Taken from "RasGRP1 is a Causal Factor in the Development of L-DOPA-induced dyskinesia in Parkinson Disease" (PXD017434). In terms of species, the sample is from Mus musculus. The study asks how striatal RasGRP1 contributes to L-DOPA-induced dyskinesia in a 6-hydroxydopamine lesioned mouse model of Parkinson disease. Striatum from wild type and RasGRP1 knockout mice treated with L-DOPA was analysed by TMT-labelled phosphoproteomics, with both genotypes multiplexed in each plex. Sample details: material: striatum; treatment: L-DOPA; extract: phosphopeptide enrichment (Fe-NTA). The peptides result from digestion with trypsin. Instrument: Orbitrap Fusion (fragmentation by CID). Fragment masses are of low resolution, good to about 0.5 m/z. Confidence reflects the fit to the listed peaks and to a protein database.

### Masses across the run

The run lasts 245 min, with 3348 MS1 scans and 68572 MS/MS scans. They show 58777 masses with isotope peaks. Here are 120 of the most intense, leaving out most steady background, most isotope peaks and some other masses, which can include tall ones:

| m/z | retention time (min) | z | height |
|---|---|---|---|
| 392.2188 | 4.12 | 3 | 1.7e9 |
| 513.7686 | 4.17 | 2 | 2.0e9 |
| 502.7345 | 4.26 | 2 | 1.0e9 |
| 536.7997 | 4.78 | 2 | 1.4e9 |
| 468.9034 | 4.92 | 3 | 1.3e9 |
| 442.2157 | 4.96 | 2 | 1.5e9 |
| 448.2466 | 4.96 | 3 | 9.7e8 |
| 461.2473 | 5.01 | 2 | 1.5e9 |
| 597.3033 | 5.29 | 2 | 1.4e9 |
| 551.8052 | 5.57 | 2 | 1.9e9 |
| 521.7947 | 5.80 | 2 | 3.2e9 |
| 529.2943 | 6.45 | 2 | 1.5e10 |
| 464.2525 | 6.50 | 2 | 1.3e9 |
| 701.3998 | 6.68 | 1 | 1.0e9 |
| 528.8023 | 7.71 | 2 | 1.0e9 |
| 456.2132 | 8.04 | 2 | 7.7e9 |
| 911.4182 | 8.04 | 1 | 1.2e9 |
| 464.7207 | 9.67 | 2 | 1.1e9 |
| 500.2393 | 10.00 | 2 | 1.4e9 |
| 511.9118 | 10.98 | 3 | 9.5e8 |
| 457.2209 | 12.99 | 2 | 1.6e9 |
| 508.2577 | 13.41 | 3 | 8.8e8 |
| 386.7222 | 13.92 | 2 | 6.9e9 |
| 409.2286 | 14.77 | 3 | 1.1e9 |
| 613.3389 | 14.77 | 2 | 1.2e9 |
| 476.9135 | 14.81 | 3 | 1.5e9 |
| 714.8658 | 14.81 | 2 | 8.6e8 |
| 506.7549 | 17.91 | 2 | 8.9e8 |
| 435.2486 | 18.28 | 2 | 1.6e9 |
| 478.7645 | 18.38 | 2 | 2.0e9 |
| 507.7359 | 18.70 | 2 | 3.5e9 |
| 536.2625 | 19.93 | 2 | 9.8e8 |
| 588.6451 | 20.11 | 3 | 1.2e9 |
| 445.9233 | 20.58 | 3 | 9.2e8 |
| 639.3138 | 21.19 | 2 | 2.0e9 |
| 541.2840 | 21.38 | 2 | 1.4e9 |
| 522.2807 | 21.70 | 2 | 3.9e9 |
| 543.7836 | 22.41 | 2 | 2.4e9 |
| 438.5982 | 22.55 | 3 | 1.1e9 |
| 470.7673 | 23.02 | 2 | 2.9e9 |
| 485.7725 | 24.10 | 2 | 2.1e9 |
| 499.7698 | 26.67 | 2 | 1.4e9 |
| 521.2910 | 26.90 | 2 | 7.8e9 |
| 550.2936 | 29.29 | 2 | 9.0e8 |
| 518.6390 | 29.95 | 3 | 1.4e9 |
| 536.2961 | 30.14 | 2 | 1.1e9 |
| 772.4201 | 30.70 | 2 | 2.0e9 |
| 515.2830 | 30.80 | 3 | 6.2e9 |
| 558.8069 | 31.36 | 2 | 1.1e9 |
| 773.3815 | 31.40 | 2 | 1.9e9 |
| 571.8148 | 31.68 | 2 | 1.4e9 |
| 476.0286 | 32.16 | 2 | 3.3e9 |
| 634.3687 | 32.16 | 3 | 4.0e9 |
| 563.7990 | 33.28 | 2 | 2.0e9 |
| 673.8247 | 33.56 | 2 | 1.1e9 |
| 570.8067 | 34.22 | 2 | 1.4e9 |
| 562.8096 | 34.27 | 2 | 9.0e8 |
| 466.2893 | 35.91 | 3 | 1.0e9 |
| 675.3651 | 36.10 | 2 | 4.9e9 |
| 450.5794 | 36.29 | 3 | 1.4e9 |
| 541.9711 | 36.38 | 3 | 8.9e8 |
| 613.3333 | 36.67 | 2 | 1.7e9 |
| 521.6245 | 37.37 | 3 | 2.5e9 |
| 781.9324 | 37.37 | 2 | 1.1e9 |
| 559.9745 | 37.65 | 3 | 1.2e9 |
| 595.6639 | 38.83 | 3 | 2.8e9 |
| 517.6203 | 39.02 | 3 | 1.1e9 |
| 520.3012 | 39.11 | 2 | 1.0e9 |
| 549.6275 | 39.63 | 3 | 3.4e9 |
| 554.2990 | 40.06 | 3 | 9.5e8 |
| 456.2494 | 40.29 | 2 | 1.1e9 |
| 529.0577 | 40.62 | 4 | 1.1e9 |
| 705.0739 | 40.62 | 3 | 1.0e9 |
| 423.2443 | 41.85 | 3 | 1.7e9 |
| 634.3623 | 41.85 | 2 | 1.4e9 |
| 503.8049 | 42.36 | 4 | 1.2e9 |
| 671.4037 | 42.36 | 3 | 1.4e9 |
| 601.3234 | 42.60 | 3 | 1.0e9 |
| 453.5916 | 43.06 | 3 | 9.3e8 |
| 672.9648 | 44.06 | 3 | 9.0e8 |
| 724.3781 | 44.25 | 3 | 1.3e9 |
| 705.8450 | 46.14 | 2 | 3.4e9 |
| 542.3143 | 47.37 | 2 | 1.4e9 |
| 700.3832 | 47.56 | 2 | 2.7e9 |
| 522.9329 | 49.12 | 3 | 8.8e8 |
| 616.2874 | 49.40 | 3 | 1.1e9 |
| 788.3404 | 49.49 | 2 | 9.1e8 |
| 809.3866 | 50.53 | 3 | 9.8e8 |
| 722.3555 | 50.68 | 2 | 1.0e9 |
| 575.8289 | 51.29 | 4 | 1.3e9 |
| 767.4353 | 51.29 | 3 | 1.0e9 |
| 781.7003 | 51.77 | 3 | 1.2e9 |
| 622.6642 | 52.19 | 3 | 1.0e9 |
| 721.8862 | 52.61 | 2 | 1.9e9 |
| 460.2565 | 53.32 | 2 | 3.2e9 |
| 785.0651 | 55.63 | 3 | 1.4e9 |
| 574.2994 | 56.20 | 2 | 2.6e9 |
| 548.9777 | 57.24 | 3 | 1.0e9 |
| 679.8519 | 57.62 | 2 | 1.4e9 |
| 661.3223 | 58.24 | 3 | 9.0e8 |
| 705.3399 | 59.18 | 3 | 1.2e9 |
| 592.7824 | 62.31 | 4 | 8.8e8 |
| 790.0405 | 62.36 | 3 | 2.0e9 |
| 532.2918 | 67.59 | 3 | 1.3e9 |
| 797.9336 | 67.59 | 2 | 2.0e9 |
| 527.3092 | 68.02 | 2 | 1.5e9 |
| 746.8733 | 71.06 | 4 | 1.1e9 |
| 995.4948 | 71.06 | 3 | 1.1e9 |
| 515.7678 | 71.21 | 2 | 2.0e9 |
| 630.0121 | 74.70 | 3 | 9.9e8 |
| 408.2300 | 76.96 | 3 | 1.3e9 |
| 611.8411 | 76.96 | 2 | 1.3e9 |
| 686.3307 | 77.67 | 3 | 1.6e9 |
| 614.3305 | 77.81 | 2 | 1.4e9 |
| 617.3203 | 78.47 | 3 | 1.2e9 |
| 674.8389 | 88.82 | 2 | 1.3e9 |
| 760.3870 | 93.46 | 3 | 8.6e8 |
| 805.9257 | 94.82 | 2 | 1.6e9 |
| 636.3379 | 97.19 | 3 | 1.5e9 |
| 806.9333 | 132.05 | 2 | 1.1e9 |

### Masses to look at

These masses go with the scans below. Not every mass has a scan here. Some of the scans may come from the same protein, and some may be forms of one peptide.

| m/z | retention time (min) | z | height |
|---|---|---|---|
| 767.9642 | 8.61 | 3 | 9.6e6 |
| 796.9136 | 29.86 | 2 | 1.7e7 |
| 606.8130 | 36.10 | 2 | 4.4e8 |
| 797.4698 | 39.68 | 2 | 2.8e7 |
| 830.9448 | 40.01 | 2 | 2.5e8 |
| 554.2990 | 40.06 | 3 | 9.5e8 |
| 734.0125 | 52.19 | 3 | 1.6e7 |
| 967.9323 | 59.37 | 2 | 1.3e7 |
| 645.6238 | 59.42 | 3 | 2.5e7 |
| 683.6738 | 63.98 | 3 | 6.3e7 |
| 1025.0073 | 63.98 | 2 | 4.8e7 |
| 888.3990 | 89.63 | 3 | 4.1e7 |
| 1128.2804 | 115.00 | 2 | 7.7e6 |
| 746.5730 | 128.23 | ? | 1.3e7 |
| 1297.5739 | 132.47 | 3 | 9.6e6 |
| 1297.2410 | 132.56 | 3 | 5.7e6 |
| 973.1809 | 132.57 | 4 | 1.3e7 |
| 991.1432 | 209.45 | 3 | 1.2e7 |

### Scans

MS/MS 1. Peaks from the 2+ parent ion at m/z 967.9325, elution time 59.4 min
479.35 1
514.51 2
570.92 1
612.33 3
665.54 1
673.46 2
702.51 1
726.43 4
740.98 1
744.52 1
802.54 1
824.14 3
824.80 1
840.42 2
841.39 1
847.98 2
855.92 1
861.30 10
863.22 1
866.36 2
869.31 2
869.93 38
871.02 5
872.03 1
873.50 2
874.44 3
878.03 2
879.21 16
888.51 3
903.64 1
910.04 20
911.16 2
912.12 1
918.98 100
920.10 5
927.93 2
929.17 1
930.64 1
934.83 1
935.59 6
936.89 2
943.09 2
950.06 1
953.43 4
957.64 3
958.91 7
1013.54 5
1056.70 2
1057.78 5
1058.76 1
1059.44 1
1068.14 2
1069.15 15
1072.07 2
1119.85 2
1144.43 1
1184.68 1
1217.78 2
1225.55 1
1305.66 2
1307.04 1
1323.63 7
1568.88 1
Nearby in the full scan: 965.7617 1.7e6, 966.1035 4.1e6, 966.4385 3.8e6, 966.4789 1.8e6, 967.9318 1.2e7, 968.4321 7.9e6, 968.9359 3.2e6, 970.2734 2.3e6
What each peak is: 918.98 = prec-H3PO4++ | 1323.63 = b10+ | 958.91 = prec-H2O++ | 1013.54 = b8-H3PO4+ | 726.43 = y7-H3PO4+ | 612.33 = y5+ | 514.51 = y5-H3PO4+ | 673.46 = b4+ | 1305.66 = b10-H2O+
Call: [+229.1629]-NSLETVGT[+79.9663]PDS[+79.9663]GRGR
Reliability: fairly confident, 85%
Competing matches: none of these (doubtful, 15%)

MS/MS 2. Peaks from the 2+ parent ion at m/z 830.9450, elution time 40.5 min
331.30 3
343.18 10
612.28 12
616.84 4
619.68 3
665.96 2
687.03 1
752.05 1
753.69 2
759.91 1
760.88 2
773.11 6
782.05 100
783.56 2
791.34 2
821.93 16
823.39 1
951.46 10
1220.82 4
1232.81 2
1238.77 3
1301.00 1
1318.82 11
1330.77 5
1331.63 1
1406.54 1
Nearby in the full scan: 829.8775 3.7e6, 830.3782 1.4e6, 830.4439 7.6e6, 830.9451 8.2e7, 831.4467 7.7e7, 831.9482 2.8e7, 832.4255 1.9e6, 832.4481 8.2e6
What each peak is: 782.05 = prec-H3PO4++ | 821.93 = prec-H2O++ | 612.28 = y6+ | 1318.82 = b8+ | 343.18 = y3+ | 951.46 = b5-H3PO4+ | 1330.77 = y10+ | 616.84 = y10-H3PO4++ | 1220.82 = b8-H3PO4+ | 331.30 = b1+ | 1232.81 = y10-H3PO4+ | 1331.63 = y10+ M+1
Call: [+229.1629]-TPPK[+229.1629]S[+79.9663]PGDPAR
Reliability: fairly confident, 90%

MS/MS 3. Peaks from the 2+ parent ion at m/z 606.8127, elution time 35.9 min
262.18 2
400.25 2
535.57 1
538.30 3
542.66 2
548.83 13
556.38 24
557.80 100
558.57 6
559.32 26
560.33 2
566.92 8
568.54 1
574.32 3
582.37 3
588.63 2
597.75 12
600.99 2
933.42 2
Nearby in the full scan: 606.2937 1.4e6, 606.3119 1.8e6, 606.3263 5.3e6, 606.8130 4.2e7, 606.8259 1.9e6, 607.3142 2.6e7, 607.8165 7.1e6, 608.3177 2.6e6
What each peak is: 557.80 = prec-H3PO4++ | 559.32 = y5+ | 556.38 = b4-H3PO4+ | 597.75 = prec-H2O++ | 560.33 = y5+ M+1 | 262.18 = y2+ | 933.42 = b7-H2O+ | 400.25 = b2+
Call: [+229.1629]-AVSS[+79.9663]PTVSR
Reliability: tentative, 50%
Competing matches: [+229.1629]-AVS[+79.9663]SPTVSR (doubtful, 35%); none of these (doubtful, 15%)

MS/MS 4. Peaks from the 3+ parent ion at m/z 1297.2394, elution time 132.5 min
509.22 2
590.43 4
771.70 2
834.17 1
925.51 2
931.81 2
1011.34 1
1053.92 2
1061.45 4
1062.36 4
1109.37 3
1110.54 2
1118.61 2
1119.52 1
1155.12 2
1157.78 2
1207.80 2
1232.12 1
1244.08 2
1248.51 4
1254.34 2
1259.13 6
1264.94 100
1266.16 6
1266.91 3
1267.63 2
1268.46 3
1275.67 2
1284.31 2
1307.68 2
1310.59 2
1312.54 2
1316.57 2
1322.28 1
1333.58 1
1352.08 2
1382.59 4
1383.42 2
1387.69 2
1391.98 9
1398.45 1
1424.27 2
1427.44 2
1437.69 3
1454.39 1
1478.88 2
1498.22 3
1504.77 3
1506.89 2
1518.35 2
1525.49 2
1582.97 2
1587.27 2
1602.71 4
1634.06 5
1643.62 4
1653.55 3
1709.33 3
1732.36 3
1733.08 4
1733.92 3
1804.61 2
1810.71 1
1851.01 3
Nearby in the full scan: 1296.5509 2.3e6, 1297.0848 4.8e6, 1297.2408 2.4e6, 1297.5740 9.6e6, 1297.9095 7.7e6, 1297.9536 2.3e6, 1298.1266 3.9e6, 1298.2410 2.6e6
What each peak is: 1061.45 = y16++ | 590.43 = y3+ | 1732.36 = y29-H3PO4++ | 1653.55 = b13+ | 1312.54 = a10+ | 509.22 = b3-H3PO4+ | 1011.34 = b7-H3PO4+
Call: [+229.1629]-VPT[+79.9663]EEEDGSSLEADMEC[+57.0215]PNQRPTESSDVDK[+229.1629]
Reliability: tentative, 40%
Competing matches: [+229.1629]-VPTEEEDGSS[+79.9663]LEADMEC[+57.0215]PNQRPTESSDVDK[+229.1629] (doubtful, 25%); [+229.1629]-VPTEEEDGS[+79.9663]SLEADMEC[+57.0215]PNQRPTESSDVDK[+229.1629] (doubtful, 20%)

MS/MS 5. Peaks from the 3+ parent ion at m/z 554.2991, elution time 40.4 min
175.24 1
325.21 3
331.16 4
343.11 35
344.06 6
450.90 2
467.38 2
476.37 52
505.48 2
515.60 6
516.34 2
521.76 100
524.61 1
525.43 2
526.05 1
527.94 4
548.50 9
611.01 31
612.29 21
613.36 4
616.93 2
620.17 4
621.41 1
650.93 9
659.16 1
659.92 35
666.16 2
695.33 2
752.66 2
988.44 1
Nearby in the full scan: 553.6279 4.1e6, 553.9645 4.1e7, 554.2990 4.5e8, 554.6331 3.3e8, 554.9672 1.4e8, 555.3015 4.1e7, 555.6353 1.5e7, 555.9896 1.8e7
Same neutral mass as scan 2, in a different charge state and at about the same time. Recurring here: scan 2's b1+, y3+ and y6+.
What each peak is: 521.76 = prec-H3PO4+++ | 476.37 = b5-H3PO4++ | 659.92 = b8++ | 343.11 = y3+ | 611.01 = b8-H3PO4++ | 612.29 = y6+ | 548.50 = prec-H2O+++ | 650.93 = b8-H2O++ | 331.16 = b1+ | 613.36 = y6+ M+1 | 325.21 = y3-H2O+
Call: [+229.1629]-TPPK[+229.1629]S[+79.9663]PGDPAR
Reliability: confident, 98%

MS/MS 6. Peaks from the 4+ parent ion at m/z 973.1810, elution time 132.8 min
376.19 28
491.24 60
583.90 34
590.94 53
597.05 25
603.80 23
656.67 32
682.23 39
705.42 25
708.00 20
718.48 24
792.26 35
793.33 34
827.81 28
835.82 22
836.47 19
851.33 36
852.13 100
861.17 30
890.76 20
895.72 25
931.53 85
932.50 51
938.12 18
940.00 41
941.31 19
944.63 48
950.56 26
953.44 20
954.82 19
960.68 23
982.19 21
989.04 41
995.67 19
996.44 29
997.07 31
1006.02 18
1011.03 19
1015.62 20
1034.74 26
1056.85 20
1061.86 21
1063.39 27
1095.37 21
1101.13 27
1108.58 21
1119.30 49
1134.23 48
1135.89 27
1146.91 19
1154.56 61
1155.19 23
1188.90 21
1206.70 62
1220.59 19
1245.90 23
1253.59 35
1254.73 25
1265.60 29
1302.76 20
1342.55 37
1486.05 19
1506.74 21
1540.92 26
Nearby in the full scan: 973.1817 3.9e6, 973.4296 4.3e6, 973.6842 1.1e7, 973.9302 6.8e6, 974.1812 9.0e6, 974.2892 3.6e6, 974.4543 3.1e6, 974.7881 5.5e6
What each peak is: 931.53 = y14++ | 1206.70 = y9+ | 1154.56 = y18++ | 491.24 = y2+ | 1119.30 = y17++ | 682.23 = y10++ | 1342.55 = b21++ or b22-H3PO4++ | 1253.59 = b9+ | 792.26 = y5+ | 656.67 = b4+ | 996.44 = y15++ | 376.19 = y1+ | 1540.92 = b25-H2O++ | 950.56 = b15++ | 1254.73 = b9+ M+1 | 705.42 = y4+ | 603.80 = y9++ | 1095.37 = b17++ | 1061.86 = y16++ | 954.82 = y23+++ | 1006.02 = b16-H2O++
Call: [+229.1629]-VPTEEEDGS[+79.9663]SLEADMEC[+57.0215]PNQRPTESSDVDK[+229.1629]
Reliability: doubtful, 35%
Competing matches: [+229.1629]-VPT[+79.9663]EEEDGSSLEADMEC[+57.0215]PNQRPTESSDVDK[+229.1629] (doubtful, 35%); [+229.1629]-VPTEEEDGSS[+79.9663]LEADMEC[+57.0215]PNQRPTESSDVDK[+229.1629] (doubtful, 30%)

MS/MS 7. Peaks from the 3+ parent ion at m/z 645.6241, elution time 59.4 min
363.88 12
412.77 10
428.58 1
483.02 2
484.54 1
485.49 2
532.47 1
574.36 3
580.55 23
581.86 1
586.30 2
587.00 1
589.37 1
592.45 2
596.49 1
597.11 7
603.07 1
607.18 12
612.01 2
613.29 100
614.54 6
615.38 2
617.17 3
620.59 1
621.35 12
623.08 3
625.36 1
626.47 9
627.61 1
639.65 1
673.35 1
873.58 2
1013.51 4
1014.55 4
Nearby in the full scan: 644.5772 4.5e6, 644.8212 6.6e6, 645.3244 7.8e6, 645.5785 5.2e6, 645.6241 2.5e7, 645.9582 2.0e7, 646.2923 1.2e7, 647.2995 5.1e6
What each peak is: 613.29 = prec-H3PO4+++ | 363.88 = y7-H3PO4++ | 412.77 = y7++ | 1013.51 = b8-H3PO4+ | 483.02 = y9-H3PO4++
Call: [+229.1629]-NSLETVGT[+79.9663]PDS[+79.9663]GRGR
Reliability: fairly confident, 85%
Competing matches: none of these (doubtful, 15%)

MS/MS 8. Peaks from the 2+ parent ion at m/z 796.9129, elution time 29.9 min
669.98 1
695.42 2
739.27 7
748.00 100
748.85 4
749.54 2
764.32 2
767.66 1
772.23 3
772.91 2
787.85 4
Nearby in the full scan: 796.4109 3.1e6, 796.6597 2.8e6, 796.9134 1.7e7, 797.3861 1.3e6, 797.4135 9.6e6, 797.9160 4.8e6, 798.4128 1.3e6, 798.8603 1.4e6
What each peak is: 748.00 = prec-H3PO4++ | 787.85 = prec-H2O++
Call: [+229.1629]-QGTSAGS[+79.9663]K[+229.1629]YR
Reliability: doubtful, 15%
Competing matches: [+229.1629]-QGTS[+79.9663]AGSK[+229.1629]YR (doubtful, 10%); [+229.1629]-QGT[+79.9663]SAGSK[+229.1629]YR (doubtful, 5%); none of these (leaning, 70%)

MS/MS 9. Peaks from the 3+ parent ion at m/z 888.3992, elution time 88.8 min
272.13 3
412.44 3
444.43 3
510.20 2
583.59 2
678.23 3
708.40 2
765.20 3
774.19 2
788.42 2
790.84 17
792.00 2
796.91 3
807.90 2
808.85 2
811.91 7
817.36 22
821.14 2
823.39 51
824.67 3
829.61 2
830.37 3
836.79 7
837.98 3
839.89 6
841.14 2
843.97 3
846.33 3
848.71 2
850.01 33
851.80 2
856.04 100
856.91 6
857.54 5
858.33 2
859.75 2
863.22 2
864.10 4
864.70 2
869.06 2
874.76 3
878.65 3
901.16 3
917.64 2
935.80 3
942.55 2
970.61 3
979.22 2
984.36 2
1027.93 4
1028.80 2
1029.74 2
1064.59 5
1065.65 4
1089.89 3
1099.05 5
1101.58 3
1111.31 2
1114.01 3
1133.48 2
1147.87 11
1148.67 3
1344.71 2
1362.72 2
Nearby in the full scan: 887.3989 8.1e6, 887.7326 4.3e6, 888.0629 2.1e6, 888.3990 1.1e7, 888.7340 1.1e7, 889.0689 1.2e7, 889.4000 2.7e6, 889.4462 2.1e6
What each peak is: none
Call: no reliable match

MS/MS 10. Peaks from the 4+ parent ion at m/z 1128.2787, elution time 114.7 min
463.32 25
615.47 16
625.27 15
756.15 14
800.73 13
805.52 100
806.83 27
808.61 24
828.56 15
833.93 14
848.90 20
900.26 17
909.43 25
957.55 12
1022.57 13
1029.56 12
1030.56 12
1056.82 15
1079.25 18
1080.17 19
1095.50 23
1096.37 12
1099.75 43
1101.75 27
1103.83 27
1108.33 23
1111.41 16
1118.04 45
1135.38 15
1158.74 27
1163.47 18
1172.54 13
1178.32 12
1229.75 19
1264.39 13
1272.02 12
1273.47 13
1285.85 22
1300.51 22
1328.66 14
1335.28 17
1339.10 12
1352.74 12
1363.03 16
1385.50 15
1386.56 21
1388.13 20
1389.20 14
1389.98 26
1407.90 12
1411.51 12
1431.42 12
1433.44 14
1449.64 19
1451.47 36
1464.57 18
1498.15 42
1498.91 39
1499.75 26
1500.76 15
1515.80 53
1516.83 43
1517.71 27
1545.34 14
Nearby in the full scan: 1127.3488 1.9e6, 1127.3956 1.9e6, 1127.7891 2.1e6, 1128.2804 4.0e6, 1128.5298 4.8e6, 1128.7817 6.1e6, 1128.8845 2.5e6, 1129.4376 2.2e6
What each peak is: 805.52 = y12++ | 1515.80 = b12+ | 1516.83 = b12+ M+1 | 1498.15 = y25++ | 1158.74 = b8+ | 1103.83 = prec-H3PO4++++ | 909.43 = y6+ | 463.32 = y2+ | 808.61 = y5+ | 1229.75 = b9+ | 1449.64 = y24++ | 828.56 = b5+ | 1135.38 = y18++ | 1385.50 = y23++ | 1022.57 = y7+ | 1029.56 = b7+ | 1272.02 = y21++
Call: [+229.1629]-NIQQDNSEAGTQPQVQTDGQQTSQSPPS[+79.9663]PELTSEESK[+229.1629] picked at isotope +1
Reliability: fairly confident, 85%
Competing matches: [+229.1629]-NIQQDNSEAGTQPQVQTDGQQTSQS[+79.9663]PPSPELTSEESK[+229.1629] picked at isotope +1 (doubtful, 5%)

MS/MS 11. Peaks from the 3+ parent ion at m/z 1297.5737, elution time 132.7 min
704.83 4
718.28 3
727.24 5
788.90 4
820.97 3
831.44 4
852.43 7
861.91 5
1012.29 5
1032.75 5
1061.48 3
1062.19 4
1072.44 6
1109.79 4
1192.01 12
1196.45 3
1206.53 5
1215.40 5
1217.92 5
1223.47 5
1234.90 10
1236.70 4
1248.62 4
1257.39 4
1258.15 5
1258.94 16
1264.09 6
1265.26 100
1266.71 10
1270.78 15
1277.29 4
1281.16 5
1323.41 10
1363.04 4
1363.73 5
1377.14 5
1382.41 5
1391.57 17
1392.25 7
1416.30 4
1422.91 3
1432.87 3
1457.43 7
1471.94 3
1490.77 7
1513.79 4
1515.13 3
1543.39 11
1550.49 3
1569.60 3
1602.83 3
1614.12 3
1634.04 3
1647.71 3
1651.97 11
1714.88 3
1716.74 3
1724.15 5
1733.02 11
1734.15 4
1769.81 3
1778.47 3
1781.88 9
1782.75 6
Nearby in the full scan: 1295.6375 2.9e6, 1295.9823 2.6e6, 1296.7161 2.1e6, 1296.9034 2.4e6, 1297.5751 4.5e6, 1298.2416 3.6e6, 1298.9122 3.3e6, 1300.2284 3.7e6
What each peak is: 1391.57 = b22++ | 1733.02 = y28++ | 1266.71 = y20-H2O++ | 1457.43 = b24-H3PO4++ | 1490.77 = y11+ | 1206.53 = y9+ | 1061.48 = y16++
Call: [+229.1629]-VPTEEEDGS[+79.9663]SLEADMEC[+57.0215]PNQRPTESSDVDK[+229.1629] picked at isotope +1
Reliability: doubtful, 25%
Competing matches: [+229.1629]-VPTEEEDGSS[+79.9663]LEADMEC[+57.0215]PNQRPTESSDVDK[+229.1629] picked at isotope +1 (doubtful, 25%); [+229.1629]-VPT[+79.9663]EEEDGSSLEADMEC[+57.0215]PNQRPTESSDVDK[+229.1629] picked at isotope +1 (doubtful, 20%); none of these (doubtful, 30%)

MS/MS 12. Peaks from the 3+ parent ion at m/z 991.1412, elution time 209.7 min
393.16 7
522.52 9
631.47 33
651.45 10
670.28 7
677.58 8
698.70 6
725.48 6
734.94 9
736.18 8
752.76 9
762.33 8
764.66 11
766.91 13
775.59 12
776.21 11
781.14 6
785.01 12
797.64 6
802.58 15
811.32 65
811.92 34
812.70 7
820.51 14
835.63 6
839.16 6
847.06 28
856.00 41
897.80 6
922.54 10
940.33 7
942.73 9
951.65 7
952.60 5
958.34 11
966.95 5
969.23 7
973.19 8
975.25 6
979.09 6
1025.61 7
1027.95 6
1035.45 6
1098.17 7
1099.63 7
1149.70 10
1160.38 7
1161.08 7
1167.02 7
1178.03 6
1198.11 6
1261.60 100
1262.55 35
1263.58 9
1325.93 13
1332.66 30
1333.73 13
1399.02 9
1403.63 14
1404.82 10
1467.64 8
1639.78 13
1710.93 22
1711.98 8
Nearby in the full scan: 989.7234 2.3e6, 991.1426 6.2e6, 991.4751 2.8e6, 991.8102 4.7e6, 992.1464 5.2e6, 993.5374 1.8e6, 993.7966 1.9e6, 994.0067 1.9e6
What each peak is: 1261.60 = y11+ | 811.32 = b14-H2O++ | 856.00 = b15++ | 1262.55 = y11+ M+1 | 631.47 = y11++ | 1332.66 = y12+ | 847.06 = b15-H2O++ | 1710.93 = b15+ | 820.51 = b14++ | 1403.63 = y13+ | 1333.73 = y12+ M+1 | 1325.93 = b24++ | 1639.78 = b14+ | 785.01 = b13++ | 764.66 = y6+ | 776.21 = b13-H2O++ | 651.45 = y5+ | 1404.82 = y13+ M+1 | 922.54 = y8+ | 522.52 = y4+ | 1399.02 = b25++ | 752.76 = y14++ | 1467.64 = b12+ | 1711.98 = b15+ M+1 | 969.23 = b17++ | 393.16 = y3+ | 1161.08 = b21++ | 1035.45 = y9+ | 835.63 = y7+
Call: [+229.1629]-LSLES[+79.9663]EGANEGATAAPELSALEEAFR
Reliability: tentative, 50%
Competing matches: [+229.1629]-LS[+79.9663]LESEGANEGATAAPELSALEEAFR (tentative, 45%)

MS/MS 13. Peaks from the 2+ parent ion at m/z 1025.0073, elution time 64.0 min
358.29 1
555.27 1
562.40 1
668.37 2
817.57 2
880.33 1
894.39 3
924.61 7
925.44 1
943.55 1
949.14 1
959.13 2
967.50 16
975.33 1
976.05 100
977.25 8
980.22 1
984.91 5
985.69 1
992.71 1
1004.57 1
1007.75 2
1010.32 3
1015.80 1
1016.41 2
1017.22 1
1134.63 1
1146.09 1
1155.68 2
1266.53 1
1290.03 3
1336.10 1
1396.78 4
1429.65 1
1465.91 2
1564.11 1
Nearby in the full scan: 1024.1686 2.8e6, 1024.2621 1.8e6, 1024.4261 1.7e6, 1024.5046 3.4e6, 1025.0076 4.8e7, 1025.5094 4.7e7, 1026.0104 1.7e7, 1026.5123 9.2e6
What each peak is: 976.05 = prec-H3PO4++ | 924.61 = b6-H3PO4+ | 1396.78 = y12+ | 894.39 = b5+ | 668.37 = b4-H3PO4+ | 1155.68 = y10+ | 817.57 = y7+ | 1465.91 = y13-H3PO4+ | 358.29 = b1+ | 555.27 = b3-H3PO4+ | 1134.63 = b8-H3PO4+ | 925.44 = b6-H3PO4+ M+1 | 1004.57 = b6-H2O+
Call: [+229.1629]-QQS[+79.9663]LQQPLSQNQQGR
Reliability: confident, 99%

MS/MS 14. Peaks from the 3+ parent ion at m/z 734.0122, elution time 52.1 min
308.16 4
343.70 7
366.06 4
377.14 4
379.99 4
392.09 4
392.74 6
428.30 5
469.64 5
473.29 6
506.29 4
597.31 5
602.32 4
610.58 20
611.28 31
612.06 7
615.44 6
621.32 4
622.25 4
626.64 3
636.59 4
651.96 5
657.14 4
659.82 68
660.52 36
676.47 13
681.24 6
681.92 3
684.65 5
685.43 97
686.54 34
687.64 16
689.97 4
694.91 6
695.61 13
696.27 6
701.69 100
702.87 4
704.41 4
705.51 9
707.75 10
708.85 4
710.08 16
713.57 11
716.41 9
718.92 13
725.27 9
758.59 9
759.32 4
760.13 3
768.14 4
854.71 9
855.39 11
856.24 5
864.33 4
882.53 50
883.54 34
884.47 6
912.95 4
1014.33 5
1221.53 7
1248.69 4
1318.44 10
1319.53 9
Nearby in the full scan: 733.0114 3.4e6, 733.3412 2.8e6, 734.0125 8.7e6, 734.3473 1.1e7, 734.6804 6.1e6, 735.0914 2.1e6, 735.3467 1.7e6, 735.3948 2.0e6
What each peak is: 701.69 = prec-H3PO4+++ | 659.82 = y11++ | 882.53 = b7+ | 883.54 = b7+ M+1 | 611.28 = y10++ | 855.39 = y7+ | 1318.44 = y11+ | 854.71 = a7+ | 1319.53 = y11+ M+1 | 1221.53 = y10+ | 615.44 = b4+ | 856.24 = y7+ M+1 | 428.30 = y7++ | 597.31 = b4-H2O+ | 621.32 = y5+ | 377.14 = y3+ | 506.29 = y4+
Call: [+229.1629]-AVNTAPVPGQT[+79.9663]PHDESDR
Reliability: confident, 99%

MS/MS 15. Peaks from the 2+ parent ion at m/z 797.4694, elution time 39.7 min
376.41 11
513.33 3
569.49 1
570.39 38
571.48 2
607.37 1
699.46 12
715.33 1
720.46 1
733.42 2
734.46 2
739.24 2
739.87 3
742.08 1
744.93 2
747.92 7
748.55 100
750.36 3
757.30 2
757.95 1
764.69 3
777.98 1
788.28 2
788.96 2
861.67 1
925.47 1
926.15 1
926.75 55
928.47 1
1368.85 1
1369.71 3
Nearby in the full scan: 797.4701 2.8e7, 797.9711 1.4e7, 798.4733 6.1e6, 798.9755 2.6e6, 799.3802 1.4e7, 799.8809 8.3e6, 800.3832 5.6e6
What each peak is: 748.55 = prec-H3PO4++ | 926.75 = b5-H3PO4+ | 570.39 = y3+ | 376.41 = y1+ or y4++ | 788.28 = prec-H2O++ | 733.42 = y4-H2O+ | 571.48 = y3+ M+1
Call: [+229.1629]-AANK[+229.1629]T[+79.9663]PPK[+229.1629]
Reliability: leaning, 75%
Competing matches: none of these (doubtful, 25%)

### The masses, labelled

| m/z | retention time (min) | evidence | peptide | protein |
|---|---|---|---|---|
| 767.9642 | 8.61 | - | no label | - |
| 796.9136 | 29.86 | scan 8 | [+229.1629]-QGTSAGS[+79.9663]K[+229.1629]YR (only a guess) | Syt7 (or a close relative), if the peptide is right |
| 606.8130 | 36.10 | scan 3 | [+229.1629]-AVSS[+79.9663]PTVSR (site uncertain) | Tppp |
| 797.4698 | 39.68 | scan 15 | [+229.1629]-AANK[+229.1629]T[+79.9663]PPK[+229.1629] (uncertain) | Tppp, if the peptide is right |
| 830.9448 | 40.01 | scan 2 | [+229.1629]-TPPK[+229.1629]S[+79.9663]PGDPAR | Tppp |
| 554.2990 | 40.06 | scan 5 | [+229.1629]-TPPK[+229.1629]S[+79.9663]PGDPAR | Tppp |
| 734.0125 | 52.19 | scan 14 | [+229.1629]-AVNTAPVPGQT[+79.9663]PHDESDR | Syt7 (or a close relative) |
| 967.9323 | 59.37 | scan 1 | [+229.1629]-NSLETVGT[+79.9663]PDS[+79.9663]GRGR | Syt7 (or a close relative) |
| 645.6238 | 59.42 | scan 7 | [+229.1629]-NSLETVGT[+79.9663]PDS[+79.9663]GRGR | Syt7 (or a close relative) |
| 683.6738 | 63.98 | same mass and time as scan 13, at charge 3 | [+229.1629]-QQS[+79.9663]LQQPLSQNQQGR | Syt7 (or a close relative) |
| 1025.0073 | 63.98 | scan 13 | [+229.1629]-QQS[+79.9663]LQQPLSQNQQGR | Syt7 (or a close relative) |
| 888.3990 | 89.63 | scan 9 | no label | - |
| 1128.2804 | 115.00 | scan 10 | [+229.1629]-NIQQDNSEAGTQPQVQTDGQQTSQSPPS[+79.9663]PELTSEESK[+229.1629] picked at isotope +1 (site uncertain) | Hsph1 |
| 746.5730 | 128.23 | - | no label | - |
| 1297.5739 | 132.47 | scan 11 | [+229.1629]-VPTEEEDGS[+79.9663]SLEADMEC[+57.0215]PNQRPTESSDVDK[+229.1629] picked at isotope +1 (only a guess) | Hsph1, if the peptide is right |
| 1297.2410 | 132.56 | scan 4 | [+229.1629]-VPT[+79.9663]EEEDGSSLEADMEC[+57.0215]PNQRPTESSDVDK[+229.1629] (site uncertain) | Hsph1 |
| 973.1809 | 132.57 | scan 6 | [+229.1629]-VPTEEEDGS[+79.9663]SLEADMEC[+57.0215]PNQRPTESSDVDK[+229.1629] (site uncertain) | Hsph1 |
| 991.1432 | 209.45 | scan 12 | [+229.1629]-LSLES[+79.9663]EGANEGATAAPELSALEEAFR (site uncertain) | Tppp |

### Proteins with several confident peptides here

- Scans 1, 7, 13 and 14: 3 peptides of Isoform 4 of Synaptotagmin-7 (Syt7, Q9R0N7-4). These scans cover residues 51-65, 105-119 and 243-260 of its 567 residues. Each could also come from a close relative. Scan 8 may belong here too.
- Scans 2, 3, 5 and 12: 3 peptides of Tubulin polymerization-promoting protein (Tppp, Q7TQD2). These scans cover residues 15-25, 30-55 and 156-164 of its 218 residues. Scan 15 may belong here too.
- Scans 4, 6 and 10: 2 peptides of Heat shock protein 105 kDa (Hsph1, Q61699). These scans cover residues 501-567 of its 858 residues. Scan 11 may belong here too.